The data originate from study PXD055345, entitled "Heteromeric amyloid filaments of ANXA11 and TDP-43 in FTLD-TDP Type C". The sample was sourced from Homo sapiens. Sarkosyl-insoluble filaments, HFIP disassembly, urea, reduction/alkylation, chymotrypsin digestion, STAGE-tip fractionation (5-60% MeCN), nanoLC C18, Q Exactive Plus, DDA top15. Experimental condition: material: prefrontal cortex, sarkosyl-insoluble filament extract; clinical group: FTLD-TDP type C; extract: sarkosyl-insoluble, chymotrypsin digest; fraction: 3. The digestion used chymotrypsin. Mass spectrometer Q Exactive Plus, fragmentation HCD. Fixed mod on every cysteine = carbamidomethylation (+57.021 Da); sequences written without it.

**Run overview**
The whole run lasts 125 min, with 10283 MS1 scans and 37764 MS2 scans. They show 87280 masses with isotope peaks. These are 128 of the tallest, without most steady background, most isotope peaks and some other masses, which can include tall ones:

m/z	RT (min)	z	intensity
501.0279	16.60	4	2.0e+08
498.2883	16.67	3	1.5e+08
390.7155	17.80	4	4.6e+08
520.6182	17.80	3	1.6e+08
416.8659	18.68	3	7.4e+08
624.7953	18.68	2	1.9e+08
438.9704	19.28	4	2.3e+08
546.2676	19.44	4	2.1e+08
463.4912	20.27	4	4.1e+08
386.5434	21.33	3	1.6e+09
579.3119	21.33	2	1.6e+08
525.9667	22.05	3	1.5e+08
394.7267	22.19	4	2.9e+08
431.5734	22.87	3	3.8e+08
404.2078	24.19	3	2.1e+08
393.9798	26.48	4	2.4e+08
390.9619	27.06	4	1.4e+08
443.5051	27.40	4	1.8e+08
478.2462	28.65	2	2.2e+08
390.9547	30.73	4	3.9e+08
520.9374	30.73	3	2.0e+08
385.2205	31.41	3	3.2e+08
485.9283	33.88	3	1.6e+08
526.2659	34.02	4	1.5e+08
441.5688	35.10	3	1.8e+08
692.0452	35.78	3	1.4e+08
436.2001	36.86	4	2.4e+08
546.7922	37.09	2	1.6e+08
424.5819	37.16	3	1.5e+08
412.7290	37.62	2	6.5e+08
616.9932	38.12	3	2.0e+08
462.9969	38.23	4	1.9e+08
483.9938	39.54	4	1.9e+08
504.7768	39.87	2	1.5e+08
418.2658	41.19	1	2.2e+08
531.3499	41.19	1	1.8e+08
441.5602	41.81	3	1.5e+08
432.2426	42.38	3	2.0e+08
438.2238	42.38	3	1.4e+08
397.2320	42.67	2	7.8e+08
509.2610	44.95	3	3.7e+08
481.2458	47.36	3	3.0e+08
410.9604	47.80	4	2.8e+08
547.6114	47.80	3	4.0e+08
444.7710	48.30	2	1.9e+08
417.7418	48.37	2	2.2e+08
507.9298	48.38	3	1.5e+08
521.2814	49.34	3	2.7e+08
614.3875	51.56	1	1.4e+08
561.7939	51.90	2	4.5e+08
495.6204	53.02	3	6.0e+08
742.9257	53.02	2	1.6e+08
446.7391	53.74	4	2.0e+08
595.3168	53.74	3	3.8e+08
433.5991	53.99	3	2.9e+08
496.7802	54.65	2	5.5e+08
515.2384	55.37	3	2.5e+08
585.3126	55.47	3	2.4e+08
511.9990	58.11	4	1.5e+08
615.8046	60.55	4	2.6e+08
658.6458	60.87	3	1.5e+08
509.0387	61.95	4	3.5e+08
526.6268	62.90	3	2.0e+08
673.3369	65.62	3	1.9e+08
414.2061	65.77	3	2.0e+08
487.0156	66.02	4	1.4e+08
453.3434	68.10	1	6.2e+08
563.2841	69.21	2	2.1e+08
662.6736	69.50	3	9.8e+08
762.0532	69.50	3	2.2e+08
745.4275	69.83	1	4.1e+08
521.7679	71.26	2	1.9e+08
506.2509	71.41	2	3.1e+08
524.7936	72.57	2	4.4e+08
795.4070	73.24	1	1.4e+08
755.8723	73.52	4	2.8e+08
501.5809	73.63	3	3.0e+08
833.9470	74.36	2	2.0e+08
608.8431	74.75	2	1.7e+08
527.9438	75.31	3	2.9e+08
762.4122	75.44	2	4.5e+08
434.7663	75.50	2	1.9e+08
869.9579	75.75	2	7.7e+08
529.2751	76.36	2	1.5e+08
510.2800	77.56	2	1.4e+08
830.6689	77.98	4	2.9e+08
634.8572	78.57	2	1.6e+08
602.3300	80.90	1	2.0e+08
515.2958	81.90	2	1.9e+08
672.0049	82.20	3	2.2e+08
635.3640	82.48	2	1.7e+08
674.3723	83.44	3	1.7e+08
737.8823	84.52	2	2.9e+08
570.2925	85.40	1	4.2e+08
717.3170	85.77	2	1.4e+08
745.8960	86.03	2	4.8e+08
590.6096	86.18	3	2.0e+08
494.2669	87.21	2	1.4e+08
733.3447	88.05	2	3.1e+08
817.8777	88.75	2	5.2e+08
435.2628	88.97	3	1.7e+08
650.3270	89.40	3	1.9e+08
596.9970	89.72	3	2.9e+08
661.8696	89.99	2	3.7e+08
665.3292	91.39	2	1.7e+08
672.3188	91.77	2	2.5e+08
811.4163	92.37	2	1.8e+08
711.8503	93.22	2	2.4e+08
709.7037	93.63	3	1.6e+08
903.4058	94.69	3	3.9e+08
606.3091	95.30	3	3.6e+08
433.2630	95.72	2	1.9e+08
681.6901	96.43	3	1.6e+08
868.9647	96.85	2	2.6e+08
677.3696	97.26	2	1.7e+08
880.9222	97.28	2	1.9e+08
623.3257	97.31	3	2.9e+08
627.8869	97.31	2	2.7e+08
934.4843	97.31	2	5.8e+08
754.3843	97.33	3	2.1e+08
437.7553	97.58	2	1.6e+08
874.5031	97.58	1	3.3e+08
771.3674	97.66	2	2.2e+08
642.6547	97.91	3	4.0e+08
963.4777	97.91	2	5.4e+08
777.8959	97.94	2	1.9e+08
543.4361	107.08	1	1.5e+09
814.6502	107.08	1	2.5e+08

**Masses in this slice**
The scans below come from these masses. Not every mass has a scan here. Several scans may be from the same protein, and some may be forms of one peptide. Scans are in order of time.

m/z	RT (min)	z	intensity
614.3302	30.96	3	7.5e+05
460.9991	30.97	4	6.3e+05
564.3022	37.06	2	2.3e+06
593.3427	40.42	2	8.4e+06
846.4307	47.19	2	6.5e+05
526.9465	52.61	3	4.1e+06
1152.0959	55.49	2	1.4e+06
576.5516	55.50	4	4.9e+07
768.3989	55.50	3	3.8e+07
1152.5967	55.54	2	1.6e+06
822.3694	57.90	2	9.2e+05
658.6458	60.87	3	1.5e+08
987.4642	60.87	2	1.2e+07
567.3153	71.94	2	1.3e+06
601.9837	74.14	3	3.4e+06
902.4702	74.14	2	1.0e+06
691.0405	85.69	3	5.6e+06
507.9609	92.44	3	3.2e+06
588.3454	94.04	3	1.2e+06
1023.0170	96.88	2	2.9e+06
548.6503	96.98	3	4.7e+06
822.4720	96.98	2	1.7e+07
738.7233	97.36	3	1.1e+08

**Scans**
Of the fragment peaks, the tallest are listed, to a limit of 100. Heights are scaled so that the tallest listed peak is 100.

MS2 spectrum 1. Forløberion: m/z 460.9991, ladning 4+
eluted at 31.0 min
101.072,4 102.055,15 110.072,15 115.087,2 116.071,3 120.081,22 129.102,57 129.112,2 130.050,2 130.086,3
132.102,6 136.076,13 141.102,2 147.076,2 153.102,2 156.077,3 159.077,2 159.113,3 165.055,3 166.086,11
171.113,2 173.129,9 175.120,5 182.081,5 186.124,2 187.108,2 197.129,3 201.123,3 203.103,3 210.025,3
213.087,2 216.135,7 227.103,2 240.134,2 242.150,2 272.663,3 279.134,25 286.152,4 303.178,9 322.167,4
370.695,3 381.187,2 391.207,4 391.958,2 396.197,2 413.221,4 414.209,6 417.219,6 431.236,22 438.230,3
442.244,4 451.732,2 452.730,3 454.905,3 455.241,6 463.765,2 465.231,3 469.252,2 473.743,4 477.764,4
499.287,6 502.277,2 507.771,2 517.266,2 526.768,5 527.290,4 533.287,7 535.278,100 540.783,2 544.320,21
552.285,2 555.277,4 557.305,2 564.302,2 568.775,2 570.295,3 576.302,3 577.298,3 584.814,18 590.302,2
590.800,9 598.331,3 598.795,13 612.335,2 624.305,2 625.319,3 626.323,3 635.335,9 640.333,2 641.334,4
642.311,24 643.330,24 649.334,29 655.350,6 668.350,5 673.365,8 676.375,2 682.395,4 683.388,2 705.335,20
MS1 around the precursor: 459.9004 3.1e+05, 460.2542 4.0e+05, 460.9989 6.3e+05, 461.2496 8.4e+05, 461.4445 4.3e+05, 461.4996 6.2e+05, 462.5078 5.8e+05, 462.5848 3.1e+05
Call: RAGSQLRNADVELQQR
Match probability: 0.99
Other possibilities: -
Peak identities: 175.120 is y1 +R | 303.178 is y2 +Q | 431.236 is y3 +Q | 544.320 is y4 +L | 272.663 is y4++ | 673.365 is y5 +E | 442.244 is b8++ | 477.764 is b9++ +A | 535.278 is b10++ +D | 584.814 is b11++ +V | 649.334 is b12++ +E | 286.152 is y2-NH3 | 414.209 is y3-NH3 | 527.290 is y4-NH3 | 655.350 is y5-H2O | 469.252 is b9-NH3++ | 526.768 is b10-NH3++ | 576.302 is b11-NH3++ | 640.333 is b12-H2O++ | 129.112 is a1 | 101.072 is immonium Q | 102.055 is immonium E

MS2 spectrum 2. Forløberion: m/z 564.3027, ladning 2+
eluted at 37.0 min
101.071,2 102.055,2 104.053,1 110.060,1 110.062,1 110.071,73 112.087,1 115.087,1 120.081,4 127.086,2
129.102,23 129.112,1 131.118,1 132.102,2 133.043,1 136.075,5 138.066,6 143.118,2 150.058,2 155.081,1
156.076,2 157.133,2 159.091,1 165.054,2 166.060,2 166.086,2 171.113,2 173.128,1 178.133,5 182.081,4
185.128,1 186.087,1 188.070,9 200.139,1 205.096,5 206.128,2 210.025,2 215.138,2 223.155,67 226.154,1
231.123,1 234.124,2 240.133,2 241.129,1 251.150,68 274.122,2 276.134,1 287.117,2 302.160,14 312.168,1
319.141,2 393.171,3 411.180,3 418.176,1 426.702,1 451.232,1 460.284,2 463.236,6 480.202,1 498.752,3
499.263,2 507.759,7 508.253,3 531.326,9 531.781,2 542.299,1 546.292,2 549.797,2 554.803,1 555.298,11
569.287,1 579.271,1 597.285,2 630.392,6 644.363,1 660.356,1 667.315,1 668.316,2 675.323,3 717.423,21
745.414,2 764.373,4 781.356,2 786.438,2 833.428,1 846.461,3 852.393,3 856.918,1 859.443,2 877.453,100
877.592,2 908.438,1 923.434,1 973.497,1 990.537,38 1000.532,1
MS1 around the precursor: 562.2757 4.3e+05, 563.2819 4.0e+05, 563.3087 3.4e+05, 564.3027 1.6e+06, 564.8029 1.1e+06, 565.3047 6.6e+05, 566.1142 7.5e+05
Call: HLCSVATRAL
Match probability: 0.99
Other possibilities: -
Peak identities: 132.102 is y1 +L | 460.284 is y4 +TRA | 531.326 is y5 +A | 630.392 is y6 +V | 717.423 is y7 +S | 877.453 is y8 +C | 990.537 is y9 +L | 251.150 is b2 +HL | 411.180 is b3 +C | 597.285 is b5 +SV | 668.316 is b6 +A | 463.236 is b8++ +TR | 498.752 is b9++ +A | 185.128 is y2-H2O | 859.443 is y8-H2O | 393.171 is b3-H2O | 480.202 is b4-H2O | 579.271 is b5-H2O | 908.438 is b8-NH3 | 223.155 is a2 | 569.287 is a5 | 555.298 is precursor-H2O++ | 143.118 is int. VA-CO | 171.113 is int. VA | 274.122 is int. LC | 418.176 is int. CSVA | 110.071 is immonium H | 112.087 is immonium R-NH3 | 129.112 is immonium R | 133.043 is immonium C(cam)

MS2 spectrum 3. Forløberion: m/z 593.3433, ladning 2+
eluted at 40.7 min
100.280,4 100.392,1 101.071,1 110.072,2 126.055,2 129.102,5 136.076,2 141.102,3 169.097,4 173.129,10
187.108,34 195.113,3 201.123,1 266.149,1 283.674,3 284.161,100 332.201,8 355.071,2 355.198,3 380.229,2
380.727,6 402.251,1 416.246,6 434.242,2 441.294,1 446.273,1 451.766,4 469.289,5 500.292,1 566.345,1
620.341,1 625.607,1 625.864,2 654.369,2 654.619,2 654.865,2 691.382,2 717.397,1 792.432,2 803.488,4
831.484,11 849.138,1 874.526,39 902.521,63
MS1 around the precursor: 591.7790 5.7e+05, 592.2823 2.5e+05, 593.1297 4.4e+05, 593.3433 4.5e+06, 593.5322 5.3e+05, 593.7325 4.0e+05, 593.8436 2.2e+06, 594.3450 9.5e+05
Call: GLRAAPPPAAPPA
Match probability: 0.99
Other possibilities: -
Peak identities: 187.108 is y2 +PA | 284.161 is y3 +P | 355.198 is y4 +A | 620.341 is y7 +PPA | 717.397 is y8 +P | 469.289 is b5 | 566.345 is b6 +P | 283.674 is b6++ | 332.201 is b7++ +P | 380.727 is b8++ +P | 831.484 is b9 +A | 416.246 is b9++ | 902.521 is b10 +A | 451.766 is b10++ | 500.292 is b11++ +P | 169.097 is y2-H2O | 266.149 is y3-H2O | 441.294 is a5 | 803.488 is a9 | 874.526 is a10 | 195.113 is int. PP | 434.242 is int. PPPAA

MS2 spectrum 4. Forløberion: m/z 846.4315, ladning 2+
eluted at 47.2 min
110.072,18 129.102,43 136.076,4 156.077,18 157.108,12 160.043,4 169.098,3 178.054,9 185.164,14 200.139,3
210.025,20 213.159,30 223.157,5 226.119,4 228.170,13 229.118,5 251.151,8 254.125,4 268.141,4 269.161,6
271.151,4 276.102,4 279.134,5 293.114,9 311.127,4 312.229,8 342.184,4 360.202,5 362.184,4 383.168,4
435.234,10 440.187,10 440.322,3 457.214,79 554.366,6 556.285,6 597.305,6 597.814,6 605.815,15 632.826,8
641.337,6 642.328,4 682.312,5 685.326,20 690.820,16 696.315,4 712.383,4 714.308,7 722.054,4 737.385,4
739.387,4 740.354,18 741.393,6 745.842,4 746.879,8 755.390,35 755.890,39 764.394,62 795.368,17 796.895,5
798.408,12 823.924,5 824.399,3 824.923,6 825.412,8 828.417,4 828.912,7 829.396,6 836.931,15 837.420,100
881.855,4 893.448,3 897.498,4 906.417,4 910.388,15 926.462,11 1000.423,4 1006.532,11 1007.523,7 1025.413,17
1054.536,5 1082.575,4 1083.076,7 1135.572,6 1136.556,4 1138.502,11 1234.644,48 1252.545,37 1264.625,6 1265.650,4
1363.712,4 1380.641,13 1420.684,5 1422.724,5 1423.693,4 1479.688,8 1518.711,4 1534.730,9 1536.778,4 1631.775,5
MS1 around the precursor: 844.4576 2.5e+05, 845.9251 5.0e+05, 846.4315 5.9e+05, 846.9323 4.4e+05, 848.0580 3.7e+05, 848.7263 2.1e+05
Call: RNADVELQQRAVEY isolated at M+1
Match probability: 0.99
Other possibilities: -
Peak identities: 311.127 is y2 +EY | 893.448 is y7 | 1006.532 is y8 +L | 1135.572 is y9 +E | 1234.644 is y10 +V | 1420.684 is y12 +AD | 1534.730 is y13 +N | 271.151 is b2 +RN | 342.184 is b3 +A | 457.214 is b4 +D | 556.285 is b5 +V | 685.326 is b6 +E | 798.408 is b7 +L | 926.462 is b8 +Q | 1054.536 is b9 +Q | 605.815 is b10++ +R | 641.337 is b11++ +A | 755.390 is b13++ +VE | 293.114 is y2-H2O | 254.125 is b2-NH3 | 440.187 is b4-NH3 | 597.305 is b10-NH3++ | 1264.625 is b11-NH3 | 632.826 is b11-NH3++ | 1363.712 is b12-NH3 | 746.879 is b13-NH3++ | 836.931 is precursor-H2O++ | 837.420 is precursor-NH3++ | 229.118 is int. VE | 136.076 is immonium Y | 755.890 is b13++ M+1

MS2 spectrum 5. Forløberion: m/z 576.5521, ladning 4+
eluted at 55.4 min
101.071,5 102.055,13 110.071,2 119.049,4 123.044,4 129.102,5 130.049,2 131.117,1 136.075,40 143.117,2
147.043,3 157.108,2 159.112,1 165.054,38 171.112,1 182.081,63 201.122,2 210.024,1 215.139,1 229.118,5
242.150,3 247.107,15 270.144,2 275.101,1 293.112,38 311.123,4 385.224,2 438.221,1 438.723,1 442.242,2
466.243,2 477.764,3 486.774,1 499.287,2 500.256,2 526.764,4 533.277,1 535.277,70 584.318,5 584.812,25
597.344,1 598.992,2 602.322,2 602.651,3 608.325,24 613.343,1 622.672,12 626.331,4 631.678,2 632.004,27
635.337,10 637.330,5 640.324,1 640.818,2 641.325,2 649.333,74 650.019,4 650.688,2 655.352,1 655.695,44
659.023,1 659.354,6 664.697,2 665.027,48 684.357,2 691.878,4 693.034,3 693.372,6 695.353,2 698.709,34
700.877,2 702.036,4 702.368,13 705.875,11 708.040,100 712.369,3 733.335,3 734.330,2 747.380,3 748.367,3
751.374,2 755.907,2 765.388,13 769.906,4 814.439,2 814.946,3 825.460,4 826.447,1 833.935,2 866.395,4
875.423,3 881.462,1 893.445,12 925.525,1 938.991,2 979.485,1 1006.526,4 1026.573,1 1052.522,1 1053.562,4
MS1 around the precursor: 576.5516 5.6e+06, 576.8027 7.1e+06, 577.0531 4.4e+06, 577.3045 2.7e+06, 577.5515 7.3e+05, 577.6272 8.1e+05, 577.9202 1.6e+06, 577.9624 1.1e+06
Compared with scan 1, this peptide measures about 462.21 Da heavier. Recurring here: that scan's b8++, b9++, b10++, b11++ and b12++. Moved by the same mass: that scan's y1 to 637.330 (y5 here), y2 to 765.388 (y6 here), y3 to 893.445 (y7 here), y4 to 1006.526 (y8 here).
Call: RAGSQLRNADVELQQRAVEY
Match probability: 0.99
Other possibilities: -
Peak identities: 182.081 is y1 +Y | 311.123 is y2 +E | 637.330 is y5 +RAV | 765.388 is y6 +Q | 893.445 is y7 +Q | 1006.526 is y8 +L | 500.256 is b5 | 613.343 is b6 +L | 385.224 is b7++ +R | 442.242 is b8++ +N | 477.764 is b9++ +A | 535.277 is b10++ +D | 584.812 is b11++ +V | 649.333 is b12++ +E | 705.875 is b13++ +L | 769.906 is b14++ +Q | 833.935 is b15++ +Q | 608.325 is b16+++ +R | 632.004 is b17+++ +A | 665.027 is b18+++ +V | 708.040 is b19+++ +E | 293.112 is y2-H2O | 747.380 is y6-H2O | 748.367 is y6-NH3 | 438.221 is y7-H2O++ | 1052.522 is b10-NH3 | 526.764 is b10-NH3++ | 640.324 is b12-H2O++ | 640.818 is b12-NH3++ | 938.991 is b17-NH3++ | 143.117 is int. AV-CO | 171.112 is int. AV | 201.122 is int. VE-CO | 229.118 is int. VE | 242.150 is int. QL | 101.071 is immonium Q | 102.055 is immonium E | 136.075 is immonium Y | 438.723 is y7-H2O++ M+1 | 641.325 is b12-NH3++ M+1

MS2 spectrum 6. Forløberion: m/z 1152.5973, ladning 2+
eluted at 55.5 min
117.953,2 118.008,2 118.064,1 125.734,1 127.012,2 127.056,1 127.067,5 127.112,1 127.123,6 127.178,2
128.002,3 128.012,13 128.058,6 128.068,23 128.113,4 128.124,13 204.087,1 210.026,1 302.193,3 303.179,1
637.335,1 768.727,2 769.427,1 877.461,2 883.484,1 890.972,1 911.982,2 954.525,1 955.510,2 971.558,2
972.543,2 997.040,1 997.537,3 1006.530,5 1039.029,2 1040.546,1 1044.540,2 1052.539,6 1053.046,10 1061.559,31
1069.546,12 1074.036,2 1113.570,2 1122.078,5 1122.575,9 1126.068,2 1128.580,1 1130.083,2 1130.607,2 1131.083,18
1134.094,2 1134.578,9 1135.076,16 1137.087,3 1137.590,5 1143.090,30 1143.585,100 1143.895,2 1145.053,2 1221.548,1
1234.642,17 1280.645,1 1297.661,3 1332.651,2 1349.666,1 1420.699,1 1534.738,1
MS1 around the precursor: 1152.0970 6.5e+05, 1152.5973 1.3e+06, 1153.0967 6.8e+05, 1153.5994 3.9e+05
Call: RAGSQLRNADVELQQRAVEY isolated at M+1
Match probability: 0.99
Other possibilities: -
Peak identities: 637.335 is y5 | 1006.530 is y8 +LQQ | 1234.642 is y10 +VE | 1349.666 is y11 +D | 1420.699 is y12 +A | 1534.738 is y13 +N | 1074.036 is y19++ | 883.484 is b8 | 954.525 is b9 +A | 1069.546 is b10 +D | 1297.661 is b12 +VE | 911.982 is b16++ | 997.040 is b18++ +AV | 1061.559 is b19++ +E | 1332.651 is y11-NH3 | 1280.645 is b12-NH3 | 1053.046 is b19-NH3++ | 1143.090 is precursor-H2O++ | 1143.585 is precursor-NH3++ | 997.537 is b18++ M+1

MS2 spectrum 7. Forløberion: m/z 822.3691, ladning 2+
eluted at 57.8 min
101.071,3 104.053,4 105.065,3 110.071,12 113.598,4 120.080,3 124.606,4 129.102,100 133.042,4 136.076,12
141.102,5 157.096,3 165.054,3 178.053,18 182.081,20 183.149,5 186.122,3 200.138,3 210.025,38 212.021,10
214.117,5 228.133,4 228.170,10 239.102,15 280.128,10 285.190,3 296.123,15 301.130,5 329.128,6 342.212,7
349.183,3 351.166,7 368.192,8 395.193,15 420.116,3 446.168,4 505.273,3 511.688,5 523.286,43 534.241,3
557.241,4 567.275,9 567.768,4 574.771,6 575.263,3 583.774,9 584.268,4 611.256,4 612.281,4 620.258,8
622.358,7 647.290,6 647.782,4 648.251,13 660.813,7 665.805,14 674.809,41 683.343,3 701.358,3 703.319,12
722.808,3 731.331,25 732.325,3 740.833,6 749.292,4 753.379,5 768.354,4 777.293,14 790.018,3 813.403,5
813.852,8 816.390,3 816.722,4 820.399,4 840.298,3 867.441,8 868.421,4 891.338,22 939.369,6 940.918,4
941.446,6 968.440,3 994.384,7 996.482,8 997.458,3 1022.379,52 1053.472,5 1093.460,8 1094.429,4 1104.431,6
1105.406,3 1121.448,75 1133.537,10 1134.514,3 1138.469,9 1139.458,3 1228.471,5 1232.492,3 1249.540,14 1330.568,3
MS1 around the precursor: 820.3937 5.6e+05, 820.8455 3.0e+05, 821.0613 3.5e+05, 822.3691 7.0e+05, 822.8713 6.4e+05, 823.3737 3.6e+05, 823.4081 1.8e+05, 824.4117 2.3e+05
Call: [Gln->pyro-Glu]-QAPACHENMVKVGGY
Match probability: 0.99
Other possibilities: -
Peak identities: 182.081 is y1 +Y | 239.102 is y2 +G | 296.123 is y3 +G | 395.193 is y4 +V | 523.286 is y5 +K | 622.358 is y6 +V | 867.441 is y8 +NM | 996.482 is y9 +E | 1133.537 is y10 +H | 567.275 is y10++ | 647.290 is y11++ +C | 731.331 is y13++ +PA | 280.128 is b3 +[Gln->pyro-Glu]-QAP | 351.166 is b4 +A | 648.251 is b6 +CH | 777.293 is b7 +E | 891.338 is b8 +N | 446.168 is b8++ | 1022.379 is b9 +M | 511.688 is b9++ | 1121.448 is b10 +V | 1249.540 is b11 +K | 674.809 is b12++ +V | 703.319 is b13++ +G | 665.805 is b12-H2O++ | 620.258 is a6 | 994.384 is a9 | 813.852 is precursor-NH3++ | 129.102 is int. VG-CO | 157.096 is int. VG | 214.117 is int. VGG | 228.170 is int. VK | 285.190 is int. KVG | 329.128 is int. PAC | 342.212 is int. KVGG | 101.071 is immonium Q | 104.053 is immonium M | 110.071 is immonium H | 133.042 is immonium C(cam) | 136.076 is immonium Y

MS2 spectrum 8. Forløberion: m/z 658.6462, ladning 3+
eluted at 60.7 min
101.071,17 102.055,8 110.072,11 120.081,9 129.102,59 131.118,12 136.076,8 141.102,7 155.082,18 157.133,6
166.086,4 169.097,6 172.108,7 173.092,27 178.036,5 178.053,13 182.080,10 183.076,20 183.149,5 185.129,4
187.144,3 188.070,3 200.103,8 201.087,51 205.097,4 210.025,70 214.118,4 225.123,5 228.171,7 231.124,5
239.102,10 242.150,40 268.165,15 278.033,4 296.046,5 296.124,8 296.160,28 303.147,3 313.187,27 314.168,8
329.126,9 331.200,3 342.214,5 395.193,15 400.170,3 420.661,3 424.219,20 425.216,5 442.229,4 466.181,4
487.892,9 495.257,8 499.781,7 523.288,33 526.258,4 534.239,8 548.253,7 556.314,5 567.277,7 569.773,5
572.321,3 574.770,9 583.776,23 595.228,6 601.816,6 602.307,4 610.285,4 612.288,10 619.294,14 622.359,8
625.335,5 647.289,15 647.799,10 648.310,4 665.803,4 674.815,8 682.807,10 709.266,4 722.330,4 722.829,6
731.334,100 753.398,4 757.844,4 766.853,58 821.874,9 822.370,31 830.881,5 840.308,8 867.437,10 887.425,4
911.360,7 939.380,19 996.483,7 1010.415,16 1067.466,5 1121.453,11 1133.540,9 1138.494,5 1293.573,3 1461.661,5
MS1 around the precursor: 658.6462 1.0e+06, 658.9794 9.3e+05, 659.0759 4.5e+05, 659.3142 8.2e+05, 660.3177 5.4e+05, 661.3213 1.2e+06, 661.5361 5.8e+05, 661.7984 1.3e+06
Relative to scan 7, the neutral mass is about 330.19 Da heavier. Recurring here: that scan's y5, y6, y8, y9, y10, y10++, y11++ and y13++.
Call: EALQAPACHENMVKVGGY
Match probability: 0.99
Other possibilities: -
Peak identities: 182.080 is y1 +Y | 239.102 is y2 +G | 296.124 is y3 +G | 395.193 is y4 +V | 523.288 is y5 +K | 622.359 is y6 +V | 753.398 is y7 +M | 867.437 is y8 +N | 996.483 is y9 +E | 1133.540 is y10 +H | 567.277 is y10++ | 1293.573 is y11 +C | 647.289 is y11++ | 682.807 is y12++ +A | 1461.661 is y13 +P | 731.334 is y13++ | 766.853 is y14++ +A | 830.881 is y15++ +Q | 887.425 is y16++ +L | 201.087 is b2 +EA | 314.168 is b3 +L | 442.229 is b4 +Q | 722.330 is y13-H2O++ | 757.844 is y14-H2O++ | 821.874 is y15-H2O++ | 822.370 is y15-NH3++ | 183.076 is b2-H2O | 296.160 is b3-H2O | 424.219 is b4-H2O | 495.257 is b5-H2O | 102.055 is a1 | 173.092 is a2 | 141.102 is int. AP-CO | 157.133 is int. AL-CO | 169.097 is int. AP | 172.108 is int. QA-CO | 185.129 is int. AL | 200.103 is int. QA | 214.118 is int. VGG | 228.171 is int. VK | 242.150 is int. LQ | 313.187 is int. ALQ | 329.126 is int. PAC | 342.214 is int. KVGG | 595.228 is int. PACHE | 101.071 is immonium Q | 110.072 is immonium H | 136.076 is immonium Y | 722.829 is y13-H2O++ M+1

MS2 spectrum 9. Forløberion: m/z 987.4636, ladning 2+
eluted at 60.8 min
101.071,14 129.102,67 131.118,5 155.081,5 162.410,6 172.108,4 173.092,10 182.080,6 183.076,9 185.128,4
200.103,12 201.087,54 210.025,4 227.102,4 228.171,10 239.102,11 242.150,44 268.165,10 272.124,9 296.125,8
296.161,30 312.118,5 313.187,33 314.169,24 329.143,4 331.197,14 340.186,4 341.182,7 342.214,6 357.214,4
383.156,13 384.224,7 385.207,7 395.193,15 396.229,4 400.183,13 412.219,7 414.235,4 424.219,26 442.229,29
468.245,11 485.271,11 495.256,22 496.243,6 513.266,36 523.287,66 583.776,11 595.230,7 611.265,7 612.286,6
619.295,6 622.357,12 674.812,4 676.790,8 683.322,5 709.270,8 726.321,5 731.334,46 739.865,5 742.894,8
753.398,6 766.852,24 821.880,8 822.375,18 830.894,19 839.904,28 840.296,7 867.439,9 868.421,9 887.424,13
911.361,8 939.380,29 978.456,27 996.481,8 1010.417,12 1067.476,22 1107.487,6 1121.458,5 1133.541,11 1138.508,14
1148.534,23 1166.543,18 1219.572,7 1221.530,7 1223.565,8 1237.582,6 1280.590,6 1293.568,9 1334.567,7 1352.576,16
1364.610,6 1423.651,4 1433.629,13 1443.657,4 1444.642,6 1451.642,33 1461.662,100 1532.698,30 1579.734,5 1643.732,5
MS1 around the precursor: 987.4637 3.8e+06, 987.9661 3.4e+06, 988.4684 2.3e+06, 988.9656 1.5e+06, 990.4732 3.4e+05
The same neutral mass as scan 8, at another charge and at about the same time. Recurring here: that scan's y8, y9, y10, y11, y13, y13++, y14++ and y16++.
Call: EALQAPACHENMVKVGGY
Match probability: 0.99
Other possibilities: -
Peak identities: 182.080 is y1 +Y | 239.102 is y2 +G | 296.125 is y3 +G | 395.193 is y4 +V | 523.287 is y5 +K | 622.357 is y6 +V | 753.398 is y7 +M | 867.439 is y8 +N | 996.481 is y9 +E | 1133.541 is y10 +H | 1293.568 is y11 +C | 1364.610 is y12 +A | 1461.662 is y13 +P | 731.334 is y13++ | 1532.698 is y14 +A | 766.852 is y14++ | 887.424 is y16++ +LQ | 201.087 is b2 +EA | 314.169 is b3 +L | 442.229 is b4 +Q | 513.266 is b5 +A | 1107.487 is b10 | 1221.530 is b11 +N | 611.265 is b11++ | 1352.576 is b12 +M | 676.790 is b12++ | 1451.642 is b13 +V | 726.321 is b13++ | 1579.734 is b14 +K | 839.904 is b15++ +V | 868.421 is b16++ +G | 1443.657 is y13-H2O | 1444.642 is y13-NH3 | 1643.732 is y15-NH3 | 821.880 is y15-H2O++ | 822.375 is y15-NH3++ | 183.076 is b2-H2O | 296.161 is b3-H2O | 424.219 is b4-H2O | 495.256 is b5-H2O | 496.243 is b5-NH3 | 1334.567 is b12-H2O | 1433.629 is b13-H2O | 173.092 is a2 | 414.235 is a4 | 485.271 is a5 | 1423.651 is a13 | 172.108 is int. QA-CO | 185.128 is int. AL | 200.103 is int. QA | 228.171 is int. VK | 242.150 is int. LQ | 313.187 is int. ALQ | 342.214 is int. KVGG | 384.224 is int. ALQA | 595.230 is int. PACHE | 709.270 is int. PACHEN | 101.071 is immonium Q

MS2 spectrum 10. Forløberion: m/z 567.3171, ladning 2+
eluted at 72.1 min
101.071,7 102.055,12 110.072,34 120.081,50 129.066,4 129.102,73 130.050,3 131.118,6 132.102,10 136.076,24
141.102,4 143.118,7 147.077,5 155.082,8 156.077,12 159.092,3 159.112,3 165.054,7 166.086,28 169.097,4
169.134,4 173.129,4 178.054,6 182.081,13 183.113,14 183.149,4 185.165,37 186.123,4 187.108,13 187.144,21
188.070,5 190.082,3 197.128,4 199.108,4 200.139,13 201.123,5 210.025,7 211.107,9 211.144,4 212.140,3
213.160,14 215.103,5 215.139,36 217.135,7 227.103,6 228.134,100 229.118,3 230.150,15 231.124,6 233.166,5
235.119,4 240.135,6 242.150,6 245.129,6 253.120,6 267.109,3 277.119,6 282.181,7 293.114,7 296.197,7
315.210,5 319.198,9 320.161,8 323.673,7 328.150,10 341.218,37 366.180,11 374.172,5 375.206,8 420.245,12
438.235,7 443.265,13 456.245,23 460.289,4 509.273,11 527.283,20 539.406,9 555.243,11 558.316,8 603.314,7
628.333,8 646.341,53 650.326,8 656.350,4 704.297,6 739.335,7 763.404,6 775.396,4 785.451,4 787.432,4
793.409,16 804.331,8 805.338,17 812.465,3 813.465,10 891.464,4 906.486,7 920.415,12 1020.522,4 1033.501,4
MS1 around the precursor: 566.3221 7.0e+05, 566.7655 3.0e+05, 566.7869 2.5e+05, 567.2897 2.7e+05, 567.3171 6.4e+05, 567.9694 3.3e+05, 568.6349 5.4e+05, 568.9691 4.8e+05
Call: INLFPETKAT
Match probability: 0.90
Other possibilities: -
Peak identities: 319.198 is y3 +KAT | 420.245 is y4 +T | 646.341 is y6 +PE | 323.673 is y6++ | 793.409 is y7 +F | 906.486 is y8 +L | 228.134 is b2 +IN | 341.218 is b3 +L | 102.055 is y1-H2O | 628.333 is y6-H2O | 775.396 is y7-H2O | 211.107 is b2-NH3 | 200.139 is a2 | 328.150 is int. PET | 374.172 is int. FPE | 456.245 is int. PETK | 527.283 is int. PETKA | 120.081 is immonium F

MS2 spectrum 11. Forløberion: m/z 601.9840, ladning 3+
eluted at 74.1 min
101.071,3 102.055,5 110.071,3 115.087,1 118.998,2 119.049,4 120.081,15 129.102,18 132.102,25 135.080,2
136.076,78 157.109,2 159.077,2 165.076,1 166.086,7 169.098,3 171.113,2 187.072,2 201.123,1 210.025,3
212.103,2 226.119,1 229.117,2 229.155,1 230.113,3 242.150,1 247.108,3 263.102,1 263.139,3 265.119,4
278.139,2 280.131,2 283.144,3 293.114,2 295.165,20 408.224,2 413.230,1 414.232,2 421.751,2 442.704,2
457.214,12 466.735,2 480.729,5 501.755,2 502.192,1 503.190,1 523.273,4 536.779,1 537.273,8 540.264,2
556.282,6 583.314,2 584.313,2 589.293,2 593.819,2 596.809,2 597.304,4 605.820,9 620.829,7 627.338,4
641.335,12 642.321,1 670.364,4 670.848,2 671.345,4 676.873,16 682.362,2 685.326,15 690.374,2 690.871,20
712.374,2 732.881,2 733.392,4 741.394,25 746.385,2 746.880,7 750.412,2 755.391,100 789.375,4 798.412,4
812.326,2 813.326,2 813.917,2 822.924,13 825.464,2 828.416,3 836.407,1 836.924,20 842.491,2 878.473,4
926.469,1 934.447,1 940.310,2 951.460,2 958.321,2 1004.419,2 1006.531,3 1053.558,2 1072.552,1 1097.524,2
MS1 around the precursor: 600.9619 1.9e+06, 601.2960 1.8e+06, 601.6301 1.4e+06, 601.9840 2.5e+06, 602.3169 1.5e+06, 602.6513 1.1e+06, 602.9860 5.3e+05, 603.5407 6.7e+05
Call: RNADVELQQRAVEYL
Match probability: 0.99
Other possibilities: -
Peak identities: 132.102 is y1 +L | 295.165 is y2 +Y | 523.273 is y4 +VE | 750.412 is y6 +RA | 878.473 is y7 +Q | 1006.531 is y8 +Q | 457.214 is b4 | 556.282 is b5 +V | 685.326 is b6 +E | 798.412 is b7 +L | 926.469 is b8 +Q | 605.820 is b10++ +QR | 641.335 is b11++ +A | 690.871 is b12++ +V | 755.391 is b13++ +E | 836.924 is b14++ +Y | 733.392 is y6-NH3 | 596.809 is b10-H2O++ | 597.304 is b10-NH3++ | 682.362 is b12-NH3++ | 746.385 is b13-H2O++ | 746.880 is b13-NH3++ | 828.416 is b14-NH3++ | 159.077 is int. AD-CO | 171.113 is int. AV | 187.072 is int. AD | 201.123 is int. VE-CO | 229.117 is int. VE | 242.150 is int. LQ | 265.119 is int. EY-CO | 293.114 is int. EY | 101.071 is immonium Q | 102.055 is immonium E | 136.076 is immonium Y

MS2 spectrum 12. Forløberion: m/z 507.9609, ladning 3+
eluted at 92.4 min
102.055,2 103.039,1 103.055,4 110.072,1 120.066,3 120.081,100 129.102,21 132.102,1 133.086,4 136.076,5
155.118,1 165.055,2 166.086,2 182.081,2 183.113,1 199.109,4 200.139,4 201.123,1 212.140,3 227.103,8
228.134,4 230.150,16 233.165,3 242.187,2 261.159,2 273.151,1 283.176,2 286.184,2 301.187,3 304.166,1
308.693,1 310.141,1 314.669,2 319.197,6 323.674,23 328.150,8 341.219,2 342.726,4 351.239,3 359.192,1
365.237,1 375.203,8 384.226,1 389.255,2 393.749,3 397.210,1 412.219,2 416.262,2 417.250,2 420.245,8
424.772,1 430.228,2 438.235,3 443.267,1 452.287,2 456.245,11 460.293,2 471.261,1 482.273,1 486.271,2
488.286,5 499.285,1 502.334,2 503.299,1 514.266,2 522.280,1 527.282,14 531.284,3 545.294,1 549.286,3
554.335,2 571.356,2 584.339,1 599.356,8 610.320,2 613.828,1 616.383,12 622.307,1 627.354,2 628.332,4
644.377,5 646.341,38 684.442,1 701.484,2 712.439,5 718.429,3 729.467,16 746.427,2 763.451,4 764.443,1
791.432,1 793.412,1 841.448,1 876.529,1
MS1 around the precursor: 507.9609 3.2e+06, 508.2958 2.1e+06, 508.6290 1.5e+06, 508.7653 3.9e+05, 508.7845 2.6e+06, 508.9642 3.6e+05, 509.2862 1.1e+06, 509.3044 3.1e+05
Relative to scan 10, the neutral mass is about 388.24 Da heavier. The peaks in common include scan 10's y3, y4, y6, y6++ and y7. Shifted by that mass: scan 10's b2 to 616.383 (b5 here), b3 to 729.467 (b6 here).
Call: IKFINLFPETKAT
Match probability: 0.99
Other possibilities: -
Peak identities: 120.066 is y1 +T | 319.197 is y3 +KA | 420.245 is y4 +T | 549.286 is y5 +E | 646.341 is y6 +P | 323.674 is y6++ | 793.412 is y7 +F | 397.210 is y7++ | 242.187 is b2 +IK | 389.255 is b3 +F | 502.334 is b4 +I | 616.383 is b5 +N | 308.693 is b5++ | 729.467 is b6 +L | 365.237 is b6++ | 876.529 is b7 +F | 102.055 is y1-H2O | 301.187 is y3-H2O | 531.284 is y5-H2O | 628.332 is y6-H2O | 314.669 is y6-H2O++ | 599.356 is b5-NH3 | 712.439 is b6-NH3 | 199.109 is int. PE-CO | 200.139 is int. KA | 212.140 is int. TK-H2O | 227.103 is int. PE | 228.134 is int. IN | 230.150 is int. TK | 233.165 is int. FI-CO | 261.159 is int. FI | 310.141 is int. PET-H2O | 328.150 is int. PET | 341.219 is int. INL | 359.192 is int. ETK | 375.203 is int. FIN | 430.228 is int. ETKA | 456.245 is int. PETK | 488.286 is int. FINL | 503.299 is int. KFIN | 527.282 is int. PETKA | 120.081 is immonium F

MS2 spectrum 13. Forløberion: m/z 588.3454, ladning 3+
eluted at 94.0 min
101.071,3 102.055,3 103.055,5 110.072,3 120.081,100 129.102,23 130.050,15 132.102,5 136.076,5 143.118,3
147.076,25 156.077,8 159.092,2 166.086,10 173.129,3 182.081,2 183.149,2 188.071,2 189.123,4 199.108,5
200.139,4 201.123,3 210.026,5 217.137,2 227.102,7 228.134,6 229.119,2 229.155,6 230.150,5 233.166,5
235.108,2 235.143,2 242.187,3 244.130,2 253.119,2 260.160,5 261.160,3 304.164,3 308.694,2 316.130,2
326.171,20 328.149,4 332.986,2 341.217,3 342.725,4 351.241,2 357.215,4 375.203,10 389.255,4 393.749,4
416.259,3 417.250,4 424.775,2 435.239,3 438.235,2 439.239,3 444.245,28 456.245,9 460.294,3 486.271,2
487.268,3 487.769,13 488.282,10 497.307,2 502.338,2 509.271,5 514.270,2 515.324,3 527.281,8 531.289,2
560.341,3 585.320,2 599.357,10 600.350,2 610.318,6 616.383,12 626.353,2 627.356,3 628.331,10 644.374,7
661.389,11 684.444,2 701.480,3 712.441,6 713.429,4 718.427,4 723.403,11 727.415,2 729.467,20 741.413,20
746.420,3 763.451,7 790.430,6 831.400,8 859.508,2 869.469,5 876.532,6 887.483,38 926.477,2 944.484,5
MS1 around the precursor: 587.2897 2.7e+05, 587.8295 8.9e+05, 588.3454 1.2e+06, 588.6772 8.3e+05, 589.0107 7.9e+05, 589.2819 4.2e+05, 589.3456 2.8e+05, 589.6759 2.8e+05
Against scan 12, the neutral mass is about 241.15 Da heavier. The peaks in common include that scan's b2, b3, b4, b5, b5++, b6 and b7. Moved by the same mass, divided by the ion's charge: that scan's y3 to 560.341 (y5 here), y4 to 661.389 (y6 here), y5 to 790.430 (y7 here), y6 to 887.483 (y8 here), y6++ to 444.245 (y8++ here).
Call: IKFINLFPETKATIQ
Match probability: 0.90
Other possibilities: -
Peak identities: 147.076 is y1 +Q | 260.160 is y2 +I | 560.341 is y5 +KAT | 661.389 is y6 +T | 790.430 is y7 +E | 887.483 is y8 +P | 444.245 is y8++ | 242.187 is b2 +IK | 389.255 is b3 +F | 502.338 is b4 +I | 616.383 is b5 +N | 308.694 is b5++ | 729.467 is b6 +L | 876.532 is b7 +F | 130.050 is y1-NH3 | 869.469 is y8-H2O | 435.239 is y8-H2O++ | 509.271 is y9-NH3++ | 599.357 is b5-NH3 | 712.441 is b6-NH3 | 859.508 is b7-NH3 | 199.108 is int. PE-CO | 200.139 is int. KA | 227.102 is int. PE | 228.134 is int. IN | 230.150 is int. TK | 233.166 is int. FI-CO | 261.160 is int. FI | 328.149 is int. PET | 341.217 is int. INL | 375.203 is int. FIN | 456.245 is int. PETK | 527.281 is int. PETKA | 628.331 is int. PETKAT | 101.071 is immonium Q | 102.055 is immonium E | 120.081 is immonium F

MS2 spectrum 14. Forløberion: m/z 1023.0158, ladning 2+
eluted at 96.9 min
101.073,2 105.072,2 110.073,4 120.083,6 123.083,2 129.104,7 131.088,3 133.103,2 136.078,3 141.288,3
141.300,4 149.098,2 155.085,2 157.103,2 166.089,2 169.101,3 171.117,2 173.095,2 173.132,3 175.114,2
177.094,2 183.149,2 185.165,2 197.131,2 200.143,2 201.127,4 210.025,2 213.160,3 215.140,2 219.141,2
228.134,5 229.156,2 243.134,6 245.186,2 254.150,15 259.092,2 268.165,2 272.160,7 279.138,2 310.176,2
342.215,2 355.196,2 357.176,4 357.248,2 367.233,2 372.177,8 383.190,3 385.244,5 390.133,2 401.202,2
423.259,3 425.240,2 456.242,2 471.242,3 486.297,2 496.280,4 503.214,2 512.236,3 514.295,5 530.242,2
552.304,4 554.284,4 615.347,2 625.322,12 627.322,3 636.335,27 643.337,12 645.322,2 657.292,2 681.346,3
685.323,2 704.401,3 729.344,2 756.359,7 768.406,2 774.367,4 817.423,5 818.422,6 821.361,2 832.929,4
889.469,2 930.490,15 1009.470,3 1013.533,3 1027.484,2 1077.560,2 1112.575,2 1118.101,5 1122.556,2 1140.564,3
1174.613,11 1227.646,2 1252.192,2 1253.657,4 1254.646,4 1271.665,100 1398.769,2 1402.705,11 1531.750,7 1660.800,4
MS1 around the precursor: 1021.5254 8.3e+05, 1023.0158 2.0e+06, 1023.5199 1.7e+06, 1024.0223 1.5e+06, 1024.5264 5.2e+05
Call: ATVLEEMPPFPERESSIL
Match probability: 0.99
Other possibilities: -
Peak identities: 245.186 is y2 +IL | 704.401 is y6 | 930.490 is y8 +PE | 1077.560 is y9 +F | 1174.613 is y10 +P | 1271.665 is y11 +P | 636.335 is y11++ | 1402.705 is y12 +M | 1531.750 is y13 +E | 1660.800 is y14 +E | 173.095 is b2 +AT | 272.160 is b3 +V | 385.244 is b4 +L | 514.295 is b5 +E | 643.337 is b6 +E | 774.367 is b7 +M | 1253.657 is y11-H2O | 1254.646 is y11-NH3 | 627.322 is y11-H2O++ | 254.150 is b3-H2O | 367.233 is b4-H2O | 496.280 is b5-H2O | 625.322 is b6-H2O | 756.359 is b7-H2O | 357.248 is a4 | 486.297 is a5 | 185.165 is int. VL-CO | 213.160 is int. VL | 215.140 is int. LE-CO | 243.134 is int. LE | 259.092 is int. EE | 372.177 is int. LEE | 390.133 is int. EEM | 471.242 is int. VLEE | 503.214 is int. LEEM | 120.083 is immonium F

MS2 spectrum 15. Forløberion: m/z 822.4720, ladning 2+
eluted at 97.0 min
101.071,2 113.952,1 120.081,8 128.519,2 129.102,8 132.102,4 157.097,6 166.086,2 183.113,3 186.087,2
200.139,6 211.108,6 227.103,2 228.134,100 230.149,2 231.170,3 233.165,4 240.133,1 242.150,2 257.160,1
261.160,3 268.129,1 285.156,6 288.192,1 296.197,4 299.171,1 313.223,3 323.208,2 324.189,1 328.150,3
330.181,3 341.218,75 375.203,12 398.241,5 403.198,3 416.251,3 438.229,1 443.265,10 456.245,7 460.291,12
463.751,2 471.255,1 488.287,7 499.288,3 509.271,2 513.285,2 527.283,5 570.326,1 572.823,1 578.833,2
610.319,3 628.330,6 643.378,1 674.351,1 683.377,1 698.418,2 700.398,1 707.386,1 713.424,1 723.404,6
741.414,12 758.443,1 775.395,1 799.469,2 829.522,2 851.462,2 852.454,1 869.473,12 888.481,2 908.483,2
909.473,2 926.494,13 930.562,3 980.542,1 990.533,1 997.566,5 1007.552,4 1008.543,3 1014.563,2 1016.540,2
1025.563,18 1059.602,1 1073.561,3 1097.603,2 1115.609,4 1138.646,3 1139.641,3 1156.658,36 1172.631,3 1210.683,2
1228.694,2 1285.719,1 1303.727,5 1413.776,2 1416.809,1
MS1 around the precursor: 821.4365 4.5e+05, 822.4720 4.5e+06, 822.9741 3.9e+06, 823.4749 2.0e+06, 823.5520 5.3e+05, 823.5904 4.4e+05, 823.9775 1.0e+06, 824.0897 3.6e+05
Compared with scan 10, the neutral mass is about 510.31 Da heavier. The peaks in common include that scan's b2 and b3. Shifted by that mass, divided by the ion's charge: scan 10's y3 to 829.522 (y8 here), y4 to 930.562 (y9 here), y6 to 1156.658 (y11 here), y6++ to 578.833 (y11++ here), y7 to 1303.727 (y12 here).
Call: INLFPETKATIQGVL
Match probability: 0.99
Other possibilities: -
Peak identities: 132.102 is y1 +L | 231.170 is y2 +V | 288.192 is y3 +G | 416.251 is y4 +Q | 829.522 is y8 | 930.562 is y9 +T | 1059.602 is y10 +E | 1156.658 is y11 +P | 578.833 is y11++ | 1303.727 is y12 +F | 1416.809 is y13 +L | 228.134 is b2 +IN | 341.218 is b3 +L | 488.287 is b4 +F | 1014.563 is b9 | 1115.609 is b10 +T | 1228.694 is b11 +I | 1413.776 is b13 +QG | 707.386 is b13++ | 398.241 is y4-H2O | 1138.646 is y11-H2O | 1139.641 is y11-NH3 | 1285.719 is y12-H2O | 700.398 is y13-NH3++ | 211.108 is b2-NH3 | 323.208 is b3-H2O | 324.189 is b3-NH3 | 926.494 is b8-NH3 | 463.751 is b8-NH3++ | 1097.603 is b10-H2O | 1210.683 is b11-H2O | 200.139 is a2 | 313.223 is a3 | 460.291 is a4 | 129.102 is int. GV-CO | 157.097 is int. GV | 186.087 is int. QG | 227.103 is int. PE | 230.149 is int. TK | 233.165 is int. LF-CO | 242.150 is int. IQ | 261.160 is int. LF | 285.156 is int. QGV | 299.171 is int. IQG | 328.150 is int. PET | 375.203 is int. NLF | 456.245 is int. PETK | 527.283 is int. PETKA | 628.330 is int. PETKAT | 101.071 is immonium Q | 120.081 is immonium F

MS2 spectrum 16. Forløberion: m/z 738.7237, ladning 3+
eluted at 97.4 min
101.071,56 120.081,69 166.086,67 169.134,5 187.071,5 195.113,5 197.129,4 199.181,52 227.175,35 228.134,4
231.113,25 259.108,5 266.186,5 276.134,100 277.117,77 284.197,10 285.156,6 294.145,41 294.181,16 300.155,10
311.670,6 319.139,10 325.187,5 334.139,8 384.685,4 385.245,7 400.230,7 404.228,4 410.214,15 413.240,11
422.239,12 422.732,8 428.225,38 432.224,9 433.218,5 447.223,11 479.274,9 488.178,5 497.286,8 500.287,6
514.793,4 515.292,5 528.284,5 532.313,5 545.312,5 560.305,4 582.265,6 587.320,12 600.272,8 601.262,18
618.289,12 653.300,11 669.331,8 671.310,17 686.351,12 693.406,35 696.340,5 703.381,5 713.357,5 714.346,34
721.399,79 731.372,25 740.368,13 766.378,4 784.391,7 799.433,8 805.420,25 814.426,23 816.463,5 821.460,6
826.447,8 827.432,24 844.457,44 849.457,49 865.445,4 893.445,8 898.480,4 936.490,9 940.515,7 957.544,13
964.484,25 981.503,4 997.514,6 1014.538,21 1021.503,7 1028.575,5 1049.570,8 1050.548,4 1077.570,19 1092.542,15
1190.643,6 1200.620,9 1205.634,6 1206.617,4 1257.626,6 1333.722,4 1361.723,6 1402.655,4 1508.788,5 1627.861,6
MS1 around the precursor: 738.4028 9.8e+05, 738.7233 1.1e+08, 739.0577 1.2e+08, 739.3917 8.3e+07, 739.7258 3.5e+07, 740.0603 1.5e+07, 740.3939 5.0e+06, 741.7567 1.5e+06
Call: ILGEFGNLIAGDPRSSPPVQF
Match probability: 0.99
Other possibilities: -
Peak identities: 166.086 is y1 +F | 294.145 is y2 +Q | 587.320 is y5 +PPV | 1014.538 is y9 | 1257.626 is y12 +AGD | 227.175 is b2 +IL | 284.197 is b3 +G | 413.240 is b4 +E | 560.305 is b5 +F | 731.372 is b7 +GN | 844.457 is b8 +L | 957.544 is b9 +I | 1028.575 is b10 +A | 1200.620 is b12 +GD | 814.426 is b16++ | 276.134 is y2-H2O | 277.117 is y2-NH3 | 997.514 is y9-NH3 | 266.186 is b3-H2O | 713.357 is b7-H2O | 714.346 is b7-NH3 | 826.447 is b8-H2O | 827.432 is b8-NH3 | 940.515 is b9-NH3 | 805.420 is b16-H2O++ | 199.181 is a2 | 385.245 is a4 | 532.313 is a5 | 703.381 is a7 | 816.463 is a8 | 169.134 is int. PV-CO | 187.071 is int. GE | 195.113 is int. PP | 197.129 is int. PV | 228.134 is int. NL | 285.156 is int. GNL | 294.181 is int. PPV | 300.155 is int. LGE | 319.139 is int. FGN | 325.187 is int. PVQ | 334.139 is int. GEF | 422.239 is int. PPVQ | 428.225 is int. PRSS | 432.224 is int. FGNL | 447.223 is int. LGEF | 101.071 is immonium Q | 120.081 is immonium F

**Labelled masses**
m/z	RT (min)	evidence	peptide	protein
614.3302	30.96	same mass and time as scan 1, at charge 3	RAGSQLRNADVELQQR	AP2A1
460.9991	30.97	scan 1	RAGSQLRNADVELQQR	AP2A1
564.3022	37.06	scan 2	HLCSVATRAL	AP2A1
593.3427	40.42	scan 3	GLRAAPPPAAPPA	AP2A1
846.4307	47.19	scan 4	RNADVELQQRAVEY isolated at M+1	AP2A1 (or a close relative)
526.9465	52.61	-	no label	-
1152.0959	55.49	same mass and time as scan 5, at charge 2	RAGSQLRNADVELQQRAVEY	AP2A1
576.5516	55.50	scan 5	RAGSQLRNADVELQQRAVEY	AP2A1
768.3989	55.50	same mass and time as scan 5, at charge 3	RAGSQLRNADVELQQRAVEY	AP2A1
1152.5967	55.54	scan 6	RAGSQLRNADVELQQRAVEY isolated at M+1	AP2A1
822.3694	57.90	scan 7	[Gln->pyro-Glu]-QAPACHENMVKVGGY	AP2A1
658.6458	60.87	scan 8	EALQAPACHENMVKVGGY	AP2A1
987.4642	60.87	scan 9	EALQAPACHENMVKVGGY	AP2A1
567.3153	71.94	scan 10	INLFPETKAT	AP2A1
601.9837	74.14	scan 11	RNADVELQQRAVEYL	AP2A1 (or a close relative)
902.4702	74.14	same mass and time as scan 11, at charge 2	RNADVELQQRAVEYL	AP2A1 (or a close relative)
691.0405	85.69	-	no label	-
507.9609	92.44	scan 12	IKFINLFPETKAT	AP2A1
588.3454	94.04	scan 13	IKFINLFPETKATIQ	AP2A1
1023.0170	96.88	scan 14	ATVLEEMPPFPERESSIL	AP2A1 (or a close relative)
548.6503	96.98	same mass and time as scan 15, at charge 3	INLFPETKATIQGVL	AP2A1
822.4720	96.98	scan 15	INLFPETKATIQGVL	AP2A1
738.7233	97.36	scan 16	ILGEFGNLIAGDPRSSPPVQF	AP2A1

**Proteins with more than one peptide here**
- Scans 1, 2, 3, 4, 5, 6, 7, 8, 9, 10, 11, 12, 13, 14, 15 and 16: 14 peptides of AP-2 complex subunit alpha-1 (AP2A1, O95782). These scans cover residues 485-523, 531-540, 546-584, 596-613 and 662-674 of its 977 residues. 3 of the peptides could also come from a close relative.